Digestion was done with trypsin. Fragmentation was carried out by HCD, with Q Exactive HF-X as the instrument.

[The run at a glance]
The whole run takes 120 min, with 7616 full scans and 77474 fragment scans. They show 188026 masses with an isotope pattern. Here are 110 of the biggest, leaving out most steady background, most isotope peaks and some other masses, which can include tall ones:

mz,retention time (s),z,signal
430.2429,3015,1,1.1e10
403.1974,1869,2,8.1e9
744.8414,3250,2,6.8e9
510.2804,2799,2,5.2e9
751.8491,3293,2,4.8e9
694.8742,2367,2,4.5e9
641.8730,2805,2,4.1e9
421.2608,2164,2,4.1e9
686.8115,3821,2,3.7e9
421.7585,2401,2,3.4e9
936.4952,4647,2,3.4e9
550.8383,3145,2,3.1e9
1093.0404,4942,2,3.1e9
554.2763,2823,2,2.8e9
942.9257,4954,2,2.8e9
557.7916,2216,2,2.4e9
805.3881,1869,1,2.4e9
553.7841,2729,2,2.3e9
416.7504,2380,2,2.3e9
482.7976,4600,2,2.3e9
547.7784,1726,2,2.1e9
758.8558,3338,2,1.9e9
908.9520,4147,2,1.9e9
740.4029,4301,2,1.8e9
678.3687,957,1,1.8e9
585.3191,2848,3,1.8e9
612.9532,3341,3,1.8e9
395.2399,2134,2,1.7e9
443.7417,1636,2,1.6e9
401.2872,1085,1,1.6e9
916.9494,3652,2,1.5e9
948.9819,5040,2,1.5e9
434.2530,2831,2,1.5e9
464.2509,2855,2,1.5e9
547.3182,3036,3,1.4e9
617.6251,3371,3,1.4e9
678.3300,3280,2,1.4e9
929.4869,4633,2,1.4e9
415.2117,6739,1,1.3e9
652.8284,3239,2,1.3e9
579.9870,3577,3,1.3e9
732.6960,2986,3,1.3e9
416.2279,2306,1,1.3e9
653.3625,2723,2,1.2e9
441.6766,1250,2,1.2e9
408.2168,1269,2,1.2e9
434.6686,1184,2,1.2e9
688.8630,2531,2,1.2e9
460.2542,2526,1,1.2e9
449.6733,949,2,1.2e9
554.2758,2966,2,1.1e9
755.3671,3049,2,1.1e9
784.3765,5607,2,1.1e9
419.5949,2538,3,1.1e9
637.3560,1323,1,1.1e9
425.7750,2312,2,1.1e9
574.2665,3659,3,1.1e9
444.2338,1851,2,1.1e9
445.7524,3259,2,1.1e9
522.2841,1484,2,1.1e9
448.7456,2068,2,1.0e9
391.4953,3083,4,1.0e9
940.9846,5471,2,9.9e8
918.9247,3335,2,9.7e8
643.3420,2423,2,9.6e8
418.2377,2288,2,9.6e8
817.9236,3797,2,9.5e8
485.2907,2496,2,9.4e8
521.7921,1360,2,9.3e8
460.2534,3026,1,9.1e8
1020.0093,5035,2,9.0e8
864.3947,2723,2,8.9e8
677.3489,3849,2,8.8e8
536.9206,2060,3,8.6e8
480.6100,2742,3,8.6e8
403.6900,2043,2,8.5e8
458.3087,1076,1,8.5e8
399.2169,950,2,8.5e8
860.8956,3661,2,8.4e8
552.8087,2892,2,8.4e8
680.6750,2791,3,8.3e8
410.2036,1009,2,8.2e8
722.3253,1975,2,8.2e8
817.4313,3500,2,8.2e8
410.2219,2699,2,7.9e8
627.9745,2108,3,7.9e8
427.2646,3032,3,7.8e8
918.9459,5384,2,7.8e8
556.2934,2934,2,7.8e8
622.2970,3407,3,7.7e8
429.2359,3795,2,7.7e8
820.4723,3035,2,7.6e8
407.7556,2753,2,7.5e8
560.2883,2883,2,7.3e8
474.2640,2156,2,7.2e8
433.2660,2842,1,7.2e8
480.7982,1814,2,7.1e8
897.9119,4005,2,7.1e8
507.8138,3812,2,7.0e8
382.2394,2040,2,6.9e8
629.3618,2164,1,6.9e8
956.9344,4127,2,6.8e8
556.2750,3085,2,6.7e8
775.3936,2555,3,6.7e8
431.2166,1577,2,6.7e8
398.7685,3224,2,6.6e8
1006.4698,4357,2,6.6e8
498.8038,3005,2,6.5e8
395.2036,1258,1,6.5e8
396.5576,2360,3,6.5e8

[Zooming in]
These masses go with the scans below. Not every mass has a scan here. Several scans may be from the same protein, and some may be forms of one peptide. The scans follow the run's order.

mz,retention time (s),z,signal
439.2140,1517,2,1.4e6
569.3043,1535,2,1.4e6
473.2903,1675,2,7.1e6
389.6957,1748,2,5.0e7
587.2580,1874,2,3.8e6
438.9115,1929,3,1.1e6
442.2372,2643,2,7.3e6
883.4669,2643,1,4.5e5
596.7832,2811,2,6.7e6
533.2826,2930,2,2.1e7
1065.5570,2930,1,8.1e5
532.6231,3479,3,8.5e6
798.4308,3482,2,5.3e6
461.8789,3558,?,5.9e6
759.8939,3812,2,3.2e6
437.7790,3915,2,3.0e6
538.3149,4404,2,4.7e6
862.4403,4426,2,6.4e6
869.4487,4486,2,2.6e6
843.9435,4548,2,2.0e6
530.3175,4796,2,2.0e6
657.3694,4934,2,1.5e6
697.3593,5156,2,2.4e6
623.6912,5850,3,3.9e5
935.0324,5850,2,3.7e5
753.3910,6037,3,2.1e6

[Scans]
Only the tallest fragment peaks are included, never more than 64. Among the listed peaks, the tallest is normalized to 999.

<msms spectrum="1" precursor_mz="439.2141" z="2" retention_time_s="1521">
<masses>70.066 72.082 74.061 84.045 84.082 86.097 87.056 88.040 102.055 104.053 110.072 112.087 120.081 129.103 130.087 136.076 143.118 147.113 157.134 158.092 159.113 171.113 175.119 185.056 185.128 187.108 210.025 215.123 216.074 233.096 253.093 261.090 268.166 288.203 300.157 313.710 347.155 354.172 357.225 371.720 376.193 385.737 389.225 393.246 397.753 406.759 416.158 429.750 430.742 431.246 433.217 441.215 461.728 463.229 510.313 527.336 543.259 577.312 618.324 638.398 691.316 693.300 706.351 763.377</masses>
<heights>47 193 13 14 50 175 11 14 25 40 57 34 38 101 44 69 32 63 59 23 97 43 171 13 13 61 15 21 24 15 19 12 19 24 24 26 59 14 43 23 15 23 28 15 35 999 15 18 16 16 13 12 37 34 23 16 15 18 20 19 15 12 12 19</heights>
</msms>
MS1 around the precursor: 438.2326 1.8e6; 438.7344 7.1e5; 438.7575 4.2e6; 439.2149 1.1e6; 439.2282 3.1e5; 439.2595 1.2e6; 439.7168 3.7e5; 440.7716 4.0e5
Assignments:
147.113 y1 +K
441.215 y3 +YM
693.300 y5 +HD
347.155 y5^2+
185.128 b2 +AL
129.103 y1-H2O
130.087 y1-NH3
157.134 a2
84.082 imm(K-NH3)
86.097 imm(L/I)
88.040 imm(D)
104.053 imm(M)
110.072 imm(H)
136.076 imm(Y)
Peptide: ALHDYMK
P(correct): 0.80
Lower-ranked matches: another sequence or form (confidence 0.20)

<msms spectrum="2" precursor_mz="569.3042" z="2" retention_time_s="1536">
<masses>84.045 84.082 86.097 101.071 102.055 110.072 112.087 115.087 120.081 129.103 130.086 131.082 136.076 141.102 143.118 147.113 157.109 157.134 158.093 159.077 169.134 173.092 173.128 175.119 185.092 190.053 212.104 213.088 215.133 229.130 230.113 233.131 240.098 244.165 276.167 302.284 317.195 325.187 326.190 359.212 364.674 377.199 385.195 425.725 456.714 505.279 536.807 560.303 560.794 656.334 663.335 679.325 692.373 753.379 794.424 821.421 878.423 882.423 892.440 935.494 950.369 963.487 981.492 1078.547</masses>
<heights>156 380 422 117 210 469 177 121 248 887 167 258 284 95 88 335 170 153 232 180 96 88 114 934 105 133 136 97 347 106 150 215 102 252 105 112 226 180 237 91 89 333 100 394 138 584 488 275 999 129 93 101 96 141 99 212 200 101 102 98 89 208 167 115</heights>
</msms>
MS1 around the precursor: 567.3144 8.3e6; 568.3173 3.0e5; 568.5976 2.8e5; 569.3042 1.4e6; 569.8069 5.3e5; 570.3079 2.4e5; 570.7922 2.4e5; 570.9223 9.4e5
Assignments:
175.119 y1 +R
317.195 y3 +AA
882.423 y8
981.492 y9 +V
692.373 b6
821.421 b7 +E
892.440 b8 +A
963.487 b9 +A
157.109 y1-H2O
158.093 y1-NH3
229.130 y2-NH3
935.494 a9
560.303 precursor-H2O^2+
560.794 precursor-NH3^2+
84.045 imm(E-H2O)
102.055 imm(E)
112.087 imm(R-NH3)
136.076 imm(Y)
Peptide: RVSYSVEAAR
P(correct): 0.99

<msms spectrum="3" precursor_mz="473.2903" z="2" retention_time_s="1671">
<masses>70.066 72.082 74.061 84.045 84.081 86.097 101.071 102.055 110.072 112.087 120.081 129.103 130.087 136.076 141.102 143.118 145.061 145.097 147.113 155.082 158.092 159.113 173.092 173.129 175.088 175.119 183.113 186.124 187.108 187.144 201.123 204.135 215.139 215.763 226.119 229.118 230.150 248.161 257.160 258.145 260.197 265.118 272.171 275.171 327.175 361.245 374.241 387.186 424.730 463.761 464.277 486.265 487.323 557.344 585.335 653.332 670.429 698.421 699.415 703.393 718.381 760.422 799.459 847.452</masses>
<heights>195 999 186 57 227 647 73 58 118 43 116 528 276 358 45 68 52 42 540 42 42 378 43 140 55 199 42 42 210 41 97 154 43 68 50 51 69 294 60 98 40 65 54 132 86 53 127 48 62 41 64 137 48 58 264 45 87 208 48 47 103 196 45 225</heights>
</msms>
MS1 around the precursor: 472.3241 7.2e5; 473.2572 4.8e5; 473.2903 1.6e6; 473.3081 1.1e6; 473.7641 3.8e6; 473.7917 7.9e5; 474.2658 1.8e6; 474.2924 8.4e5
Assignments:
147.113 y1 +K
248.161 y2 +T
361.245 y3 +I
486.265 b4
585.335 b5 +V
698.421 b6 +I
799.459 b7 +T
129.103 y1-H2O
130.087 y1-NH3
230.150 y2-H2O
557.344 a5
670.429 a6
72.082 imm(V)
74.061 imm(T)
84.081 imm(K-NH3)
86.097 imm(L/I)
112.087 imm(R-NH3)
Peptide: RDTLVITK
P(correct): 0.90
Probable co-eluting peptide: VSGSELVQK, charge 2, m/z 473.76; its peaks: b2 187.108, y2 275.171, y3 374.241, y4 487.323, y7 760.422, y8 847.452

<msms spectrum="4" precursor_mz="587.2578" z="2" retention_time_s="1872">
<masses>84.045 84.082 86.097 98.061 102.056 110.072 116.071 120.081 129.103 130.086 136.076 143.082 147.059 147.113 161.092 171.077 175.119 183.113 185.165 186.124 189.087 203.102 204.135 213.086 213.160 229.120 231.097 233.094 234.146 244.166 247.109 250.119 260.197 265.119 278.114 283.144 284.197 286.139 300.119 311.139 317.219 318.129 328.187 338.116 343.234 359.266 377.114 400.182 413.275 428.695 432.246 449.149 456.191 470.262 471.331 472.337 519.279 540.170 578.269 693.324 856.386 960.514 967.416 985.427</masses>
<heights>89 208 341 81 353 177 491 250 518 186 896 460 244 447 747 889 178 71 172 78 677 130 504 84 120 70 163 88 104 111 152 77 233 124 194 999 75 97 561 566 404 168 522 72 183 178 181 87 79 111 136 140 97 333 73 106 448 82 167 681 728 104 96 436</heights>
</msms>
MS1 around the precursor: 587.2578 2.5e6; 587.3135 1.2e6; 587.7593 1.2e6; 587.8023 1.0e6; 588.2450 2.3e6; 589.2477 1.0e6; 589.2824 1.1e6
Assignments:
147.113 y1 +K
317.219 y3 +VA
432.246 y4 +D
693.324 y6 +C(cam)T
856.386 y7 +Y
428.695 y7^2+
985.427 y8 +E
189.087 b2 +ST
318.129 b3 +E
129.103 y1-H2O
130.086 y1-NH3
967.416 y8-H2O
171.077 b2-H2O
300.119 b3-H2O
161.092 a2
203.102 internal-TE-CO
213.086 internal-TE-H2O
231.097 internal-TE
286.139 internal-DVA
377.114 internal-C(cam)TD
84.045 imm(E-H2O)
84.082 imm(K-NH3)
102.056 imm(E)
136.076 imm(Y)
Peptide: STEYC(cam)TDVAK
P(correct): 0.99

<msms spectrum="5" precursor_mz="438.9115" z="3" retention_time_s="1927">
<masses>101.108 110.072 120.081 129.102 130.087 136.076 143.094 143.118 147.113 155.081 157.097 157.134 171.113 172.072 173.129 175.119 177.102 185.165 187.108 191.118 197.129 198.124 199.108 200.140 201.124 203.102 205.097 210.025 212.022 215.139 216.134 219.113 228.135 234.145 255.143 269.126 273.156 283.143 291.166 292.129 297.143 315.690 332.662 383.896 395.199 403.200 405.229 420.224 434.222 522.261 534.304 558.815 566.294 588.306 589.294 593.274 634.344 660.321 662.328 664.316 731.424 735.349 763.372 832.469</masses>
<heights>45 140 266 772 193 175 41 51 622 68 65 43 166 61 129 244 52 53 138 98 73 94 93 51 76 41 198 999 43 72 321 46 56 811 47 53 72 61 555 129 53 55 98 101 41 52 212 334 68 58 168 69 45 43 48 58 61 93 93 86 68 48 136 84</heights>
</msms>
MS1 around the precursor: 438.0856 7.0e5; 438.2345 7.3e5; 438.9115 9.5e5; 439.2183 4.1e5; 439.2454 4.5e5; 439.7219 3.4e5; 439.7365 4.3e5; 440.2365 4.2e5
Assignments:
147.113 y1 +K
731.424 y6
832.469 y7 +T
558.815 y10^2+ +GNI
405.229 y11^3+ +P
199.108 b2 +TP
129.102 y1-H2O
130.087 y1-NH3
566.294 b6-H2O
171.113 a2
228.135 a3
101.108 imm(K)
Peptide: TPGNITAIRPM(ox)K
P(correct): 0.90

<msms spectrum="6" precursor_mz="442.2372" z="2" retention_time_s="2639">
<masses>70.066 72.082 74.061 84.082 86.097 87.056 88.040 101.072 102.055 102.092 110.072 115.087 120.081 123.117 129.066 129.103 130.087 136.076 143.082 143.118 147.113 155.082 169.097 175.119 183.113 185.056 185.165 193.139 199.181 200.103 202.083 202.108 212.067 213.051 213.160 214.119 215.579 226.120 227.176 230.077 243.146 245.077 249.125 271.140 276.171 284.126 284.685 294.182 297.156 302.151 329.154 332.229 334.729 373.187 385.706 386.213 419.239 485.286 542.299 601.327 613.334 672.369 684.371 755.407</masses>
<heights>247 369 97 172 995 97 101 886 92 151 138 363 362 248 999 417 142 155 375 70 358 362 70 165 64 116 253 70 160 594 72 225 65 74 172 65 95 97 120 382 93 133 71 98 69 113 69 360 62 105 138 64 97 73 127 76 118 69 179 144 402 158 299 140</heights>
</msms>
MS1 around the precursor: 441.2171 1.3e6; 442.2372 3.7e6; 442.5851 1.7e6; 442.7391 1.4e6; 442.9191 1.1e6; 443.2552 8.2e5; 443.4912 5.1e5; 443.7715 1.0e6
Assignments:
147.113 y1 +K
294.182 y2 +F
542.299 y4 +TF
613.334 y5 +A
684.371 y6 +A
755.407 y7 +A
129.066 b2 +GA
200.103 b3 +A
271.140 b4 +A
129.103 y1-H2O
130.087 y1-NH3
276.171 y2-H2O
101.072 a2
243.146 a4
214.119 internal-AAA
74.061 imm(T)
84.082 imm(K-NH3)
120.081 imm(F)
Peptide: GAAAATFFK
P(correct): 0.90

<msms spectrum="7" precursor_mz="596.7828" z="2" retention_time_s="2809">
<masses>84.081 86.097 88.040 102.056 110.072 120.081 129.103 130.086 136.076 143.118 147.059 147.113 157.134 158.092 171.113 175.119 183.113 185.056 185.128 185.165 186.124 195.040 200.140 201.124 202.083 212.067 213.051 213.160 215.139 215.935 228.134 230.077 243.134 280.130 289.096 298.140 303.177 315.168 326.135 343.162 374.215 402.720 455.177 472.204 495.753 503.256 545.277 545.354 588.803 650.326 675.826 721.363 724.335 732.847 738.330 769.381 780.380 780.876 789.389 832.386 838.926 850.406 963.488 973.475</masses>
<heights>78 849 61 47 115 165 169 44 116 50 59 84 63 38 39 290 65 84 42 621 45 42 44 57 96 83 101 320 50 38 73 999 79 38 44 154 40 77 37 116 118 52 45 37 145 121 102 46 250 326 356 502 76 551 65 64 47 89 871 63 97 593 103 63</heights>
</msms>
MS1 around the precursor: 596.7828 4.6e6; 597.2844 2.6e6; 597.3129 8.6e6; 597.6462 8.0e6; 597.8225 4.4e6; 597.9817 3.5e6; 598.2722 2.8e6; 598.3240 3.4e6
Assignments:
175.119 y1 +R
303.177 y2 +Q
374.215 y3 +A
503.256 y4 +E
650.326 y5 +F
721.363 y6 +A
850.406 y7 +E
963.488 y8 +I
230.077 b2 +DN
343.162 b3 +I
472.204 b4 +E
158.092 y1-NH3
212.067 b2-H2O
213.051 b2-NH3
326.135 b3-NH3
455.177 b4-NH3
88.040 a1
202.083 a2
315.168 a3
200.140 internal-NI-CO
215.139 internal-IE-CO
228.134 internal-NI
243.134 internal-IE
86.097 imm(L/I)
102.056 imm(E)
120.081 imm(F)
Peptide: DNIEAFEAQR
P(correct): 0.99

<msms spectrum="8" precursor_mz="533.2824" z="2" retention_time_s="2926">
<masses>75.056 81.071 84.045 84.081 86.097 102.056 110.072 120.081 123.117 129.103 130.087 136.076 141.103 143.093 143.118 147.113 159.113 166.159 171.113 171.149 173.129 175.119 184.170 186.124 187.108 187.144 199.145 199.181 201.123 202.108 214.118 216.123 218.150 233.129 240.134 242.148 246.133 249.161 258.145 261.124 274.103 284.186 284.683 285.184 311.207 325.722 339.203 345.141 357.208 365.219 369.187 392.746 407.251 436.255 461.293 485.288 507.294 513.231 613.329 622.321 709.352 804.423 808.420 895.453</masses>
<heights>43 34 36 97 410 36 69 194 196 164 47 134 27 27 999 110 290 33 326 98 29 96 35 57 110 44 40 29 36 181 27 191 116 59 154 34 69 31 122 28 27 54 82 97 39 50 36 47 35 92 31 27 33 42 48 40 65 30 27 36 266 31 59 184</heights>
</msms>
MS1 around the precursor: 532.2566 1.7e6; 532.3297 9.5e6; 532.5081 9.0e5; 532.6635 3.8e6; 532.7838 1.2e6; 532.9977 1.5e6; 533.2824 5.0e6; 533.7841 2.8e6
Assignments:
147.113 y1 +K
218.150 y2 +A
365.219 y3 +F
436.255 y4 +A
507.294 y5 +A
622.321 y6 +D
709.352 y7 +S
808.420 y8 +V
895.453 y9 +S
171.113 b2 +GI
258.145 b3 +S
129.103 y1-H2O
130.087 y1-NH3
201.123 y2-NH3
240.134 b3-H2O
339.203 b4-H2O
143.118 a2
159.113 internal-SV-CO
187.108 internal-SV
274.103 internal-SDA
345.141 internal-SDAA
84.081 imm(K-NH3)
86.097 imm(L/I)
120.081 imm(F)
Peptide: GISVSDAAFAK
P(correct): 0.99

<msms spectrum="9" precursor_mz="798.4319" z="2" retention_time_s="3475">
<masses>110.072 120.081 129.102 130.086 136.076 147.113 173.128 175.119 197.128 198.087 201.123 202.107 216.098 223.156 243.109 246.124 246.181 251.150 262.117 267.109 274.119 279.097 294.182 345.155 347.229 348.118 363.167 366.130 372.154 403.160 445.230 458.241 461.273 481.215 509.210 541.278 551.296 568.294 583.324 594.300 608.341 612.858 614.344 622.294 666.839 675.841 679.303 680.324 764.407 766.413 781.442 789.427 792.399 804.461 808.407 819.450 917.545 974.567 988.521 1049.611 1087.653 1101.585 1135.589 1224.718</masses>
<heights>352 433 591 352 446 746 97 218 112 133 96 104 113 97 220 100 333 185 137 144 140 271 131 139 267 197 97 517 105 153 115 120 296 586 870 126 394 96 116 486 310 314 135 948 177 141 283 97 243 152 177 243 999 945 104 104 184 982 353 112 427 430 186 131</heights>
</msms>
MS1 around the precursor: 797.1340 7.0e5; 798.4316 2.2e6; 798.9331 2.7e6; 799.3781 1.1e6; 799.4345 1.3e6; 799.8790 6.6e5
Assignments:
147.113 y1 +K
246.181 y2 +V
347.229 y3 +T
461.273 y4 +N
608.341 y5 +F
804.461 y7 +PV
917.545 y8 +L
974.567 y9 +G
1087.653 y10 +L
1224.718 y11 +H
612.858 y11^2+
372.154 b4
509.210 b5 +H
622.294 b6 +L
792.399 b8 +GL
445.230 b9^2+ +P
988.521 b10 +V
1135.589 b11 +F
568.294 b11^2+
675.841 b13^2+ +NT
129.102 y1-H2O
130.086 y1-NH3
666.839 b13-H2O^2+
243.109 a3
481.215 a5
594.300 a6
764.407 a8
789.427 precursor-H2O^2+
173.128 internal-TV-CO
197.128 internal-PV
198.087 internal-NT-H2O
201.123 internal-TV
216.098 internal-NT
223.156 internal-HL-CO
251.150 internal-HL
262.117 internal-FN
345.155 internal-FNT-H2O
363.167 internal-FNT
458.241 internal-PVFN
110.072 imm(H)
120.081 imm(F)
Peptide: (fo)-GGQTHLGLPVFNTVK
P(correct): 0.55
Lower-ranked matches: GGQT(fo)HLGLPVFNTVK (confidence 0.35)

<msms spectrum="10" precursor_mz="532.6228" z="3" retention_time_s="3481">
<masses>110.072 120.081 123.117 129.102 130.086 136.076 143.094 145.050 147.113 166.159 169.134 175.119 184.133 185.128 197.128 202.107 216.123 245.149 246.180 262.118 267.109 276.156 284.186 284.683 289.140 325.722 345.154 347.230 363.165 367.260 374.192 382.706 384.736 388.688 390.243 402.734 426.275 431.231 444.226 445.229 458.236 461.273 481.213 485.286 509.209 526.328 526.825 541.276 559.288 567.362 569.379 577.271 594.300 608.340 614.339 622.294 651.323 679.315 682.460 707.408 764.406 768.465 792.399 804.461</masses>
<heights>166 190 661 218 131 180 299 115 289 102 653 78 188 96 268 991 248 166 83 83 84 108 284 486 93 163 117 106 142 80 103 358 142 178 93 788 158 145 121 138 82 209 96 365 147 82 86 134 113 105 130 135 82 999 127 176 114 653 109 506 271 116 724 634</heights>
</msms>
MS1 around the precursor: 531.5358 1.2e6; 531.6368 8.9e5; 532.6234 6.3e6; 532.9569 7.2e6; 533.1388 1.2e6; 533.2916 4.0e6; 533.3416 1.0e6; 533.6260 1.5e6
Assignments:
147.113 y1 +K
246.180 y2 +V
347.230 y3 +T
461.273 y4 +N
608.340 y5 +F
707.408 y6 +V
804.461 y7 +P
402.734 y7^2+
509.209 b5
622.294 b6 +L
679.315 b7 +G
792.399 b8 +L
445.229 b9^2+ +P
129.102 y1-H2O
130.086 y1-NH3
559.288 b11-H2O^2+
481.213 a5
594.300 a6
651.323 a7
764.406 a8
345.154 internal-FNT-H2O
363.165 internal-FNT
458.236 internal-PVFN
110.072 imm(H)
120.081 imm(F)
Peptide: (fo)-GGQTHLGLPVFNTVK
P(correct): 0.85
Lower-ranked matches: another sequence or form (confidence 0.15)

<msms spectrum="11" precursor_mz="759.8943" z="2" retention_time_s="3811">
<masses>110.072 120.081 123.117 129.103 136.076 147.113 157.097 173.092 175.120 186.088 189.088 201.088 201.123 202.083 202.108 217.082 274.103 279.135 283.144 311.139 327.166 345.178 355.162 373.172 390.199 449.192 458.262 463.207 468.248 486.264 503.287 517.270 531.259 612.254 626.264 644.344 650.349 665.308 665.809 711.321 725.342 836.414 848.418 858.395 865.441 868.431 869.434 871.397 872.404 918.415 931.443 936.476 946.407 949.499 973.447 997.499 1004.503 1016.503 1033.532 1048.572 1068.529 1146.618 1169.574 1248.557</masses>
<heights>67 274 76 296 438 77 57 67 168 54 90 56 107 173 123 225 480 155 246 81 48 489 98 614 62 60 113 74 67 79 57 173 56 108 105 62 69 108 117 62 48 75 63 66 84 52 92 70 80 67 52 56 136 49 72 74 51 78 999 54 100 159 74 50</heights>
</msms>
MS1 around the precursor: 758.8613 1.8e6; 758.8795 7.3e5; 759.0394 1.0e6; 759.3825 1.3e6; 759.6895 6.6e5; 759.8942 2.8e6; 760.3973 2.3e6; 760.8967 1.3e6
Assignments:
147.113 y1 +K
390.199 y3 +NE
503.287 y4 +L
650.349 y5 +F
865.441 y7 +SQ
936.476 y8 +A
1033.532 y9 +P
517.270 y9^2+
1146.618 y10 +I
217.082 b2 +SE
274.103 b3 +G
373.172 b4 +V
869.434 b9
1016.503 b10 +F
129.103 y1-H2O
848.418 y7-NH3
355.162 b4-H2O
468.248 b5-H2O
189.088 a2
345.178 a4
157.097 internal-GV
531.259 internal-PASQF
644.344 internal-PASQFL
120.081 imm(F)
Peptide: SEGVIPASQFLNEK
P(correct): 0.99

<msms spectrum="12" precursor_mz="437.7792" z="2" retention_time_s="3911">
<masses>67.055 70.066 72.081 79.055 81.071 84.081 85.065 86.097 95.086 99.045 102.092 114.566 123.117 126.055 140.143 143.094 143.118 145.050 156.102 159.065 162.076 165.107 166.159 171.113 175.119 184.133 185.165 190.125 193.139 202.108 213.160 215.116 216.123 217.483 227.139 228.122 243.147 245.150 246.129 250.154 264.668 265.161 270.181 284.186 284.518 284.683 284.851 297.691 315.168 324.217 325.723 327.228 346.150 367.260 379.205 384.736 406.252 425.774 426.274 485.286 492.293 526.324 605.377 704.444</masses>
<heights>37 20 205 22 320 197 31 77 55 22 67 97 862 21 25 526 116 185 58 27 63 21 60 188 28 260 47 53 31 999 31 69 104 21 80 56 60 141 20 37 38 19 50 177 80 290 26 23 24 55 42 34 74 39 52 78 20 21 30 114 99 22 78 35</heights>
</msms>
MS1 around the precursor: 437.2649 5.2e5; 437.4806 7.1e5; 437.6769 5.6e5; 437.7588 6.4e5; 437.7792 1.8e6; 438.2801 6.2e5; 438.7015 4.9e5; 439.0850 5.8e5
Assignments:
175.119 y1 +R
379.205 y3 +FG
492.293 y4 +I
605.377 y5 +L
704.444 y6 +V
171.113 b2 +VA
270.181 b3 +V
215.116 y2-NH3
143.118 a2
72.081 imm(V)
86.097 imm(L/I)
Peptide: VAVLIFGR
P(correct): 0.90

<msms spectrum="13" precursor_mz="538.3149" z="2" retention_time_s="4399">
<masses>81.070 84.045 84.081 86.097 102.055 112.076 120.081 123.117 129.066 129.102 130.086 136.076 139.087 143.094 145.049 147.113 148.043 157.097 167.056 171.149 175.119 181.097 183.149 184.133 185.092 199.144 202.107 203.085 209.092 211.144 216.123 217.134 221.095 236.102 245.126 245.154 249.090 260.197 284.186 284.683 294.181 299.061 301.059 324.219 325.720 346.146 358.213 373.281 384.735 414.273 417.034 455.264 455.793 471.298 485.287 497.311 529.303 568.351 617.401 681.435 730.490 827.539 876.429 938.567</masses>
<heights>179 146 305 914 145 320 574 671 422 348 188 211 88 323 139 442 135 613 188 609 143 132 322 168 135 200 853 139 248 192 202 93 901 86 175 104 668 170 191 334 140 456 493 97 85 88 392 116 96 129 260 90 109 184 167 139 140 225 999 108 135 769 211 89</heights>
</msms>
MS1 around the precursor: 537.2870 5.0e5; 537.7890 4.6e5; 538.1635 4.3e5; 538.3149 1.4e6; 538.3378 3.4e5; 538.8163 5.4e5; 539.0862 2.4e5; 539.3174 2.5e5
Assignments:
147.113 y1 +K
260.197 y2 +L
373.281 y3 +L
617.401 y5 +PF
730.490 y6 +L
827.539 y7 +P
414.273 y7^2+
249.090 b2 +M(ox)T
346.146 b3 +P
129.102 y1-H2O
130.086 y1-NH3
455.793 y8-H2O^2+
185.092 b2-CH4SO
221.095 a2
358.213 internal-LPF
455.264 internal-PLPF
471.298 internal-LPFL
568.351 internal-PLPFL
681.435 internal-PLPFLL
84.081 imm(K-NH3)
86.097 imm(L/I)
120.081 imm(F)
Peptide: M(ox)TPLPFLLK
P(correct): 0.99

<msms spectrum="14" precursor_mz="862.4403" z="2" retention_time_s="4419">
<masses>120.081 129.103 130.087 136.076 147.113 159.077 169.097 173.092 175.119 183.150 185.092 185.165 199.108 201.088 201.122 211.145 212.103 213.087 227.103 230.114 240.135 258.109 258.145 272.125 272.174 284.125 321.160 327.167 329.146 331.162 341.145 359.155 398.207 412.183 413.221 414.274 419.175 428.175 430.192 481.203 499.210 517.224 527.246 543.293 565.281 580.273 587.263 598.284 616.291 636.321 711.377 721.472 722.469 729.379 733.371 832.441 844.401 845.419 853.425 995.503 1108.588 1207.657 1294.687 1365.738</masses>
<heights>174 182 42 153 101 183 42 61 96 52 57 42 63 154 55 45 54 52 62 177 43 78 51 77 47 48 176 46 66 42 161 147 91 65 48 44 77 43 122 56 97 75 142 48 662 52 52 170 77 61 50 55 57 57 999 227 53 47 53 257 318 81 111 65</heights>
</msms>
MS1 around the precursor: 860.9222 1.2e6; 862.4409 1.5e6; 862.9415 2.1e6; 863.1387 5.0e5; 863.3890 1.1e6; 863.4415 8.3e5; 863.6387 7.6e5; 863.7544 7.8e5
Assignments:
147.113 y1 +K
1294.687 y11
1365.738 y12 +A
159.077 b2 +TG
230.114 b3 +A
359.155 b4 +E
430.192 b5 +A
129.103 y1-H2O
130.087 y1-NH3
212.103 b3-H2O
341.145 b4-H2O
412.183 b5-H2O
331.162 a4
258.109 internal-GAE
272.125 internal-AEA
329.146 internal-GAEA
413.221 internal-PAPF
120.081 imm(F)
136.076 imm(Y)
Peptide: TGAEATVIYVPAPFC(cam)K
P(correct): 0.90

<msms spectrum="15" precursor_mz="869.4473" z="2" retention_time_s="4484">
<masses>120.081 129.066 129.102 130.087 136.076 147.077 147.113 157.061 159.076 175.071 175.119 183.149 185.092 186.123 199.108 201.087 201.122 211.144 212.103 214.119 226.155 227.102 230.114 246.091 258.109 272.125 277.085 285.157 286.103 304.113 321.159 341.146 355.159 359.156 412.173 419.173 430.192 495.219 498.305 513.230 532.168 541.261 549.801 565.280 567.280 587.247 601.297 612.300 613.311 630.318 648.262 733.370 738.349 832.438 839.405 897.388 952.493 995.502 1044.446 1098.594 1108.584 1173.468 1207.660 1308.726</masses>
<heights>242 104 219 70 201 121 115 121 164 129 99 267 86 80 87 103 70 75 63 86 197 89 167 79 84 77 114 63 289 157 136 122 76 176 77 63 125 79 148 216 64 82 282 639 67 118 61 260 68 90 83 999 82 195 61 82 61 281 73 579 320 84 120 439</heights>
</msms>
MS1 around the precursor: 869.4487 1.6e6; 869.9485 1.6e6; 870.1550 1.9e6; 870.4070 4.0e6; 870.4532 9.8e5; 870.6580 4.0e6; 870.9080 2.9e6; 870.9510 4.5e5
Compared with scan 14, this peptide measures about 14.01 Da heavier. Shared peaks include that scan's b2, b3, b4, b5 and y1.
Assignments:
147.113 y1 +K
321.159 y2 +C(pam)
565.280 y4 +PF
733.370 y6 +PA
832.438 y7 +V
995.502 y8 +Y
1108.584 y9 +I
1207.660 y10 +V
159.076 b2 +TG
230.114 b3 +A
359.156 b4 +E
430.192 b5 +A
129.102 y1-H2O
130.087 y1-NH3
212.103 b3-H2O
341.146 b4-H2O
513.230 b6-H2O
612.300 b7-H2O
129.066 internal-GA
201.087 internal-AE
201.122 internal-TV
258.109 internal-GAE
272.125 internal-AEA
419.173 internal-PFC(pam)
120.081 imm(F)
136.076 imm(Y)
Peptide: TGAEATVIYVPAPFC(pam)K
P(correct): 0.90

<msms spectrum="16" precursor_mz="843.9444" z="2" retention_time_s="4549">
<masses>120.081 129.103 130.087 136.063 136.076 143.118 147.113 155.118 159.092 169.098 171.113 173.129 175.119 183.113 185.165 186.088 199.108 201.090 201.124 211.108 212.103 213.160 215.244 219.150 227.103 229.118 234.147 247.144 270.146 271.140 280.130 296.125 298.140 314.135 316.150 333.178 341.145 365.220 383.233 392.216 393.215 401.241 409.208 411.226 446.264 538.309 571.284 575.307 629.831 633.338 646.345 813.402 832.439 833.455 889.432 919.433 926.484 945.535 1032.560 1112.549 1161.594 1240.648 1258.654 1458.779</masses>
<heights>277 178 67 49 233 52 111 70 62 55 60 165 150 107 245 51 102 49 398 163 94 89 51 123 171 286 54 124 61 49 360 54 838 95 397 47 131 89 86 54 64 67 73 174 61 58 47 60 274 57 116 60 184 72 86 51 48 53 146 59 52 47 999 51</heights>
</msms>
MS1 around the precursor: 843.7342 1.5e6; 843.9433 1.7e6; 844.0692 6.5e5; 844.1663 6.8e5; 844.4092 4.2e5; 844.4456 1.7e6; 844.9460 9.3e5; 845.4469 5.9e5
Assignments:
147.113 y1 +K
333.178 y3 +AD
446.264 y4 +L
575.307 y5 +E
646.345 y6 +A
832.439 y8 +SV
945.535 y9 +I
1032.560 y10 +S
1161.594 y11 +E
1258.654 y12 +P
629.831 y12^2+
1458.779 y14 +SI
229.118 b2 +EV
316.150 b3 +S
129.103 y1-H2O
130.087 y1-NH3
1240.648 y12-H2O
211.108 b2-H2O
298.140 b3-H2O
411.226 b4-H2O
201.124 a2
143.118 internal-VA-CO
171.113 internal-VA
199.108 internal-PE-CO
227.103 internal-PE
296.125 internal-PES-H2O
314.135 internal-PES
Peptide: EVSIPESISVAELADK
P(correct): 0.99

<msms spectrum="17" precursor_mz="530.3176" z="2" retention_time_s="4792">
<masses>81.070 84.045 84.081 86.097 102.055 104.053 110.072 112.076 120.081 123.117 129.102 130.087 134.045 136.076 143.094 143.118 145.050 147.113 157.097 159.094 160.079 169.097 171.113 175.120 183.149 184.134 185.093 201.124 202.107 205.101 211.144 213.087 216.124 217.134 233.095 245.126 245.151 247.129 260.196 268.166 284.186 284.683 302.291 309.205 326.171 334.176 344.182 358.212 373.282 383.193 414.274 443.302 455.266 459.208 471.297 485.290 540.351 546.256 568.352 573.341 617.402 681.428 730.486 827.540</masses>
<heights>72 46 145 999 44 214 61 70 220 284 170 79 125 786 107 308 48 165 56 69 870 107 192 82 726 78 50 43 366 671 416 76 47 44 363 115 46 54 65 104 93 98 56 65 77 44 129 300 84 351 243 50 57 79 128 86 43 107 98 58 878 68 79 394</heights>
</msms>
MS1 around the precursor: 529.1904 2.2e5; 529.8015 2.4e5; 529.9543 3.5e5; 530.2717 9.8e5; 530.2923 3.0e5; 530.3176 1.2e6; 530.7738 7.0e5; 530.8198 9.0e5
Relative to scan 13, the neutral mass is about 15.99 Da lighter. Shared peaks include scan 13's y1, y2, y3, y5, y6, y7 and y7^2+. Moved by the same mass: that scan's b2 to 233.095.
Assignments:
147.113 y1 +K
260.196 y2 +L
373.282 y3 +L
617.402 y5 +PF
309.205 y5^2+
730.486 y6 +L
827.540 y7 +P
414.274 y7^2+
233.095 b2 +MT
129.102 y1-H2O
130.087 y1-NH3
205.101 a2
358.212 internal-LPF
455.266 internal-PLPF
471.297 internal-LPFL
568.352 internal-PLPFL
84.081 imm(K-NH3)
86.097 imm(L/I)
104.053 imm(M)
120.081 imm(F)
Peptide: MTPLPFLLK
P(correct): 0.99

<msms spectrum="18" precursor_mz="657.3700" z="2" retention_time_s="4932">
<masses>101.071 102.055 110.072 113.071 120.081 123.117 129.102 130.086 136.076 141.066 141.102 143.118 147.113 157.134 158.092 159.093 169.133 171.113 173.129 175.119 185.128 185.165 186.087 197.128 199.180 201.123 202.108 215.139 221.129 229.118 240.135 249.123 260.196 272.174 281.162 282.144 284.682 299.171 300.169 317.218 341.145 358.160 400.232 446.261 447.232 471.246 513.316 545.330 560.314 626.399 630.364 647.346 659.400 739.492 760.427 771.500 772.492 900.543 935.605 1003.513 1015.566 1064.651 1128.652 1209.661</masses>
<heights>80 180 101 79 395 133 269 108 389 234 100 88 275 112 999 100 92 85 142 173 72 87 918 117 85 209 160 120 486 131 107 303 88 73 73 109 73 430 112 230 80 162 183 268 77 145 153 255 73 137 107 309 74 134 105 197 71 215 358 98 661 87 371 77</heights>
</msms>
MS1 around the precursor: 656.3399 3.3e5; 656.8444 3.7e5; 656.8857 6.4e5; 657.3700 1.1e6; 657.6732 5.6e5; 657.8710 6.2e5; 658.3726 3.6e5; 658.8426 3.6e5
Assignments:
147.113 y1 +K
260.196 y2 +I
317.218 y3 +G
446.261 y4 +E
545.330 y5 +V
771.500 y7 +LL
900.543 y8 +E
1015.566 y9 +D
1128.652 y10 +L
186.087 b2 +NA
299.171 b3 +L
129.102 y1-H2O
130.086 y1-NH3
281.162 b3-H2O
282.144 b3-NH3
158.092 a2
143.118 internal-GI-CO
157.134 internal-AL-CO
171.113 internal-GI
185.128 internal-AL
201.123 internal-LD-CO
229.118 internal-LD
358.160 internal-LDE
471.246 internal-LDEL
102.055 imm(E)
Peptide: NALDELLVEGIK
P(correct): 0.99
Probable co-eluting peptide: TFEPVLLLGPAR, charge 2, m/z 656.89; its peaks: y1 175.119, b2 249.123, y4 400.232, y5 513.316, y6 626.399, y9 935.605, y10 1064.651

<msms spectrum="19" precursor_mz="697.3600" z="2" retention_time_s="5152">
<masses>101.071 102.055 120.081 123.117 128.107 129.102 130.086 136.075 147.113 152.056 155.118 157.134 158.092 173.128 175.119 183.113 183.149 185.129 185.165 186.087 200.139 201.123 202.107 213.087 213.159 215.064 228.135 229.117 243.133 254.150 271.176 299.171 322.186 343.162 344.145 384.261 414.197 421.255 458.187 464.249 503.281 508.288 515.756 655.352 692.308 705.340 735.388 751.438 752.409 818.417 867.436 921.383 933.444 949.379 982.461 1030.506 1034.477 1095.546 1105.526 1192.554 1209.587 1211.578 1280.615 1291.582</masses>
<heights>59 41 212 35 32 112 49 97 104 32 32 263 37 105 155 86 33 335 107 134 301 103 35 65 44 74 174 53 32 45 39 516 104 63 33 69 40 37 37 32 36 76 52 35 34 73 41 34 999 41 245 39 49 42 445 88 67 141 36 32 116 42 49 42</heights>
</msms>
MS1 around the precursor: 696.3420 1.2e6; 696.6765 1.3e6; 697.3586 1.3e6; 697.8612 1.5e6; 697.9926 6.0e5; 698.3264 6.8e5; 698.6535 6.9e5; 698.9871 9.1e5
Assignments:
175.119 y1 +R
322.186 y2 +F
421.255 y3 +V
508.288 y4 +S
655.352 y5 +F
752.409 y6 +P
867.436 y7 +D
982.461 y8 +D
1095.546 y9 +L
1209.587 y10 +N
1280.615 y11 +A
185.129 b2 +LA
299.171 b3 +N
158.092 y1-NH3
735.388 y6-NH3
1192.554 y10-NH3
157.134 a2
271.176 a3
186.087 internal-AN
200.139 internal-NL-CO
201.123 internal-LD-CO
213.087 internal-DP
228.135 internal-NL
229.117 internal-LD
343.162 internal-NLD
344.145 internal-LDD
414.197 internal-ANLD
458.187 internal-NLDD
120.081 imm(F)
Peptide: LANLDDPFSVFR
P(correct): 0.99

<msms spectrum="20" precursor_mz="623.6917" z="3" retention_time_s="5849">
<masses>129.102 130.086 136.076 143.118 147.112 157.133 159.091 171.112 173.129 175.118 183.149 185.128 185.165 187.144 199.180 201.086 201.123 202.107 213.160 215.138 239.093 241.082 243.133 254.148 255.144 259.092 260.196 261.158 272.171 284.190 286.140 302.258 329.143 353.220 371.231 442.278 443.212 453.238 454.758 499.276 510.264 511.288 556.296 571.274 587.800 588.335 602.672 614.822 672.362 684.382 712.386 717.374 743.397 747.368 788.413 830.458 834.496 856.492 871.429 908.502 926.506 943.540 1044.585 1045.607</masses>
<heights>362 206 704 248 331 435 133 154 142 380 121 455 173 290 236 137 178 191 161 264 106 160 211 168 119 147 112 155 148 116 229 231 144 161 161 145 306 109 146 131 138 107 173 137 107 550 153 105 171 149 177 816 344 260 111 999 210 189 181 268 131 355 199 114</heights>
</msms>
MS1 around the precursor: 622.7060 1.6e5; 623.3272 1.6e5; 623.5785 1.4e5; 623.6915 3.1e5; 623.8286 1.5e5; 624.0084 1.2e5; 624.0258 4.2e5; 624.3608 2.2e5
Assignments:
147.112 y1 +K
260.196 y2 +L
588.335 y5 +AQE
717.374 y6 +E
830.458 y7 +L
943.540 y8 +L
1044.585 y9 +T
185.128 b2 +LA
443.212 b4 +EE
556.296 b5 +I
712.386 b7 +VG
129.102 y1-H2O
130.086 y1-NH3
371.231 y3-H2O
908.502 b9-H2O
157.133 a2
329.143 internal-EAQ
Peptide: LAEEIVGLTLLEAQELK
P(correct): 0.99

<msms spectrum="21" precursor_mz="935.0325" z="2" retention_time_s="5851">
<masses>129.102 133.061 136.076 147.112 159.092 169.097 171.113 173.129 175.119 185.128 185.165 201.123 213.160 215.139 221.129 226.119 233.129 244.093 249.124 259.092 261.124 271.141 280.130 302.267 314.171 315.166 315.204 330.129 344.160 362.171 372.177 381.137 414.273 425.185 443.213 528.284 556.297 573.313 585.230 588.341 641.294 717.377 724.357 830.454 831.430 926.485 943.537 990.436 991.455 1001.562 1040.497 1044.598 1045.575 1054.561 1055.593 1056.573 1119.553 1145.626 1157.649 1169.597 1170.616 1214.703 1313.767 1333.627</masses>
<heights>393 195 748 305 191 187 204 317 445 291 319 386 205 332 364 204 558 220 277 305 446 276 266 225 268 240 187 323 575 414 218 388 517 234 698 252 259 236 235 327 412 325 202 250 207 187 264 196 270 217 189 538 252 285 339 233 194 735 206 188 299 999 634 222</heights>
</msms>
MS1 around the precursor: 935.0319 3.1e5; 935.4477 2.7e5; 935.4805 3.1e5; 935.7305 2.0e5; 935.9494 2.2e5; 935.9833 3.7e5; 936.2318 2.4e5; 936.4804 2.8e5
The same neutral mass as scan 20, in a different charge state and at about the same time. The peaks in common include scan 20's b4, b5, y1, y5, y6, y7, y8 and y9.
Assignments:
147.112 y1 +K
588.341 y5
717.377 y6 +E
830.454 y7 +L
943.537 y8 +L
1044.598 y9 +T
1214.703 y11 +GL
1313.767 y12 +V
185.128 b2 +LA
314.171 b3 +E
443.213 b4 +E
556.297 b5 +I
129.102 y1-H2O
330.129 internal-AEE
372.177 internal-EEI
Peptide: LAEEIVGLTLLEAQELK
P(correct): 0.99

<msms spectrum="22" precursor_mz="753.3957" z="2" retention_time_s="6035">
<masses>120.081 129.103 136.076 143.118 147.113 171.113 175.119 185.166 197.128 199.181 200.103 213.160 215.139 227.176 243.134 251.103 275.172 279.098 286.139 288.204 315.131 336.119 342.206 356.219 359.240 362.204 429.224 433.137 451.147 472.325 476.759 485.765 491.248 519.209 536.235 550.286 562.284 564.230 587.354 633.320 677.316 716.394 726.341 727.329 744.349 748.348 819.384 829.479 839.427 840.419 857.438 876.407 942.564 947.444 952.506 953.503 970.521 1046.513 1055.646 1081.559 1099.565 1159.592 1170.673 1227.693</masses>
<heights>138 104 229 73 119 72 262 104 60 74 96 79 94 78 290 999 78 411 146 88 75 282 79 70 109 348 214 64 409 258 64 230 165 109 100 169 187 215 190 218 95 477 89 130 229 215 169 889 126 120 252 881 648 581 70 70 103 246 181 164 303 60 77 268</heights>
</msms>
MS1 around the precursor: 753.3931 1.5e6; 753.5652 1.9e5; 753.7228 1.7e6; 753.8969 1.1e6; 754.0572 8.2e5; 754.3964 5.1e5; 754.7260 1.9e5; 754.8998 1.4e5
Assignments:
175.119 y1 +R
288.204 y2 +I
359.240 y3 +A
472.325 y4 +L
587.354 y5 +D
716.394 y6 +E
829.479 y7 +L
942.564 y8 +L
1055.646 y9 +L
1170.673 y10 +D
1227.693 y11 +G
279.098 b2 +DY
336.119 b3 +G
451.147 b4 +D
564.230 b5 +L
677.316 b6 +L
433.137 b4-H2O
251.103 a2
536.235 a5
199.181 internal-LL-CO
215.139 internal-LE-CO
227.176 internal-LL
243.134 internal-LE
286.139 internal-GDL
356.219 internal-LLE
136.076 imm(Y)
Peptide: DYGDLLLEDLAIR
P(correct): 0.99

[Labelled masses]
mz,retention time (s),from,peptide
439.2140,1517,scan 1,ALHDYMK (uncertain)
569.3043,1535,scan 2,RVSYSVEAAR
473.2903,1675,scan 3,RDTLVITK
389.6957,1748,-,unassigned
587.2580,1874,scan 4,STEYC(cam)TDVAK
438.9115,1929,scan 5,TPGNITAIRPM(ox)K
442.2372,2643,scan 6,GAAAATFFK
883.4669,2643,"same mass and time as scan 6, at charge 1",GAAAATFFK
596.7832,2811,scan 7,DNIEAFEAQR
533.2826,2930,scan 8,GISVSDAAFAK
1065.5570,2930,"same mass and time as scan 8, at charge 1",GISVSDAAFAK
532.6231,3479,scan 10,(fo)-GGQTHLGLPVFNTVK
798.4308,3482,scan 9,(fo)-GGQTHLGLPVFNTVK (site uncertain)
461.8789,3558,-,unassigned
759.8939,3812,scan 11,SEGVIPASQFLNEK
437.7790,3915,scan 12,VAVLIFGR
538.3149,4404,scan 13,M(ox)TPLPFLLK
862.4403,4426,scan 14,TGAEATVIYVPAPFC(cam)K
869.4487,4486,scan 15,TGAEATVIYVPAPFC(pam)K
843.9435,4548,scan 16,EVSIPESISVAELADK
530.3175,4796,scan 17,MTPLPFLLK
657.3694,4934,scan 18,NALDELLVEGIK
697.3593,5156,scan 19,LANLDDPFSVFR
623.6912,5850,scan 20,LAEEIVGLTLLEAQELK
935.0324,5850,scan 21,LAEEIVGLTLLEAQELK
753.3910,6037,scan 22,DYGDLLLEDLAIR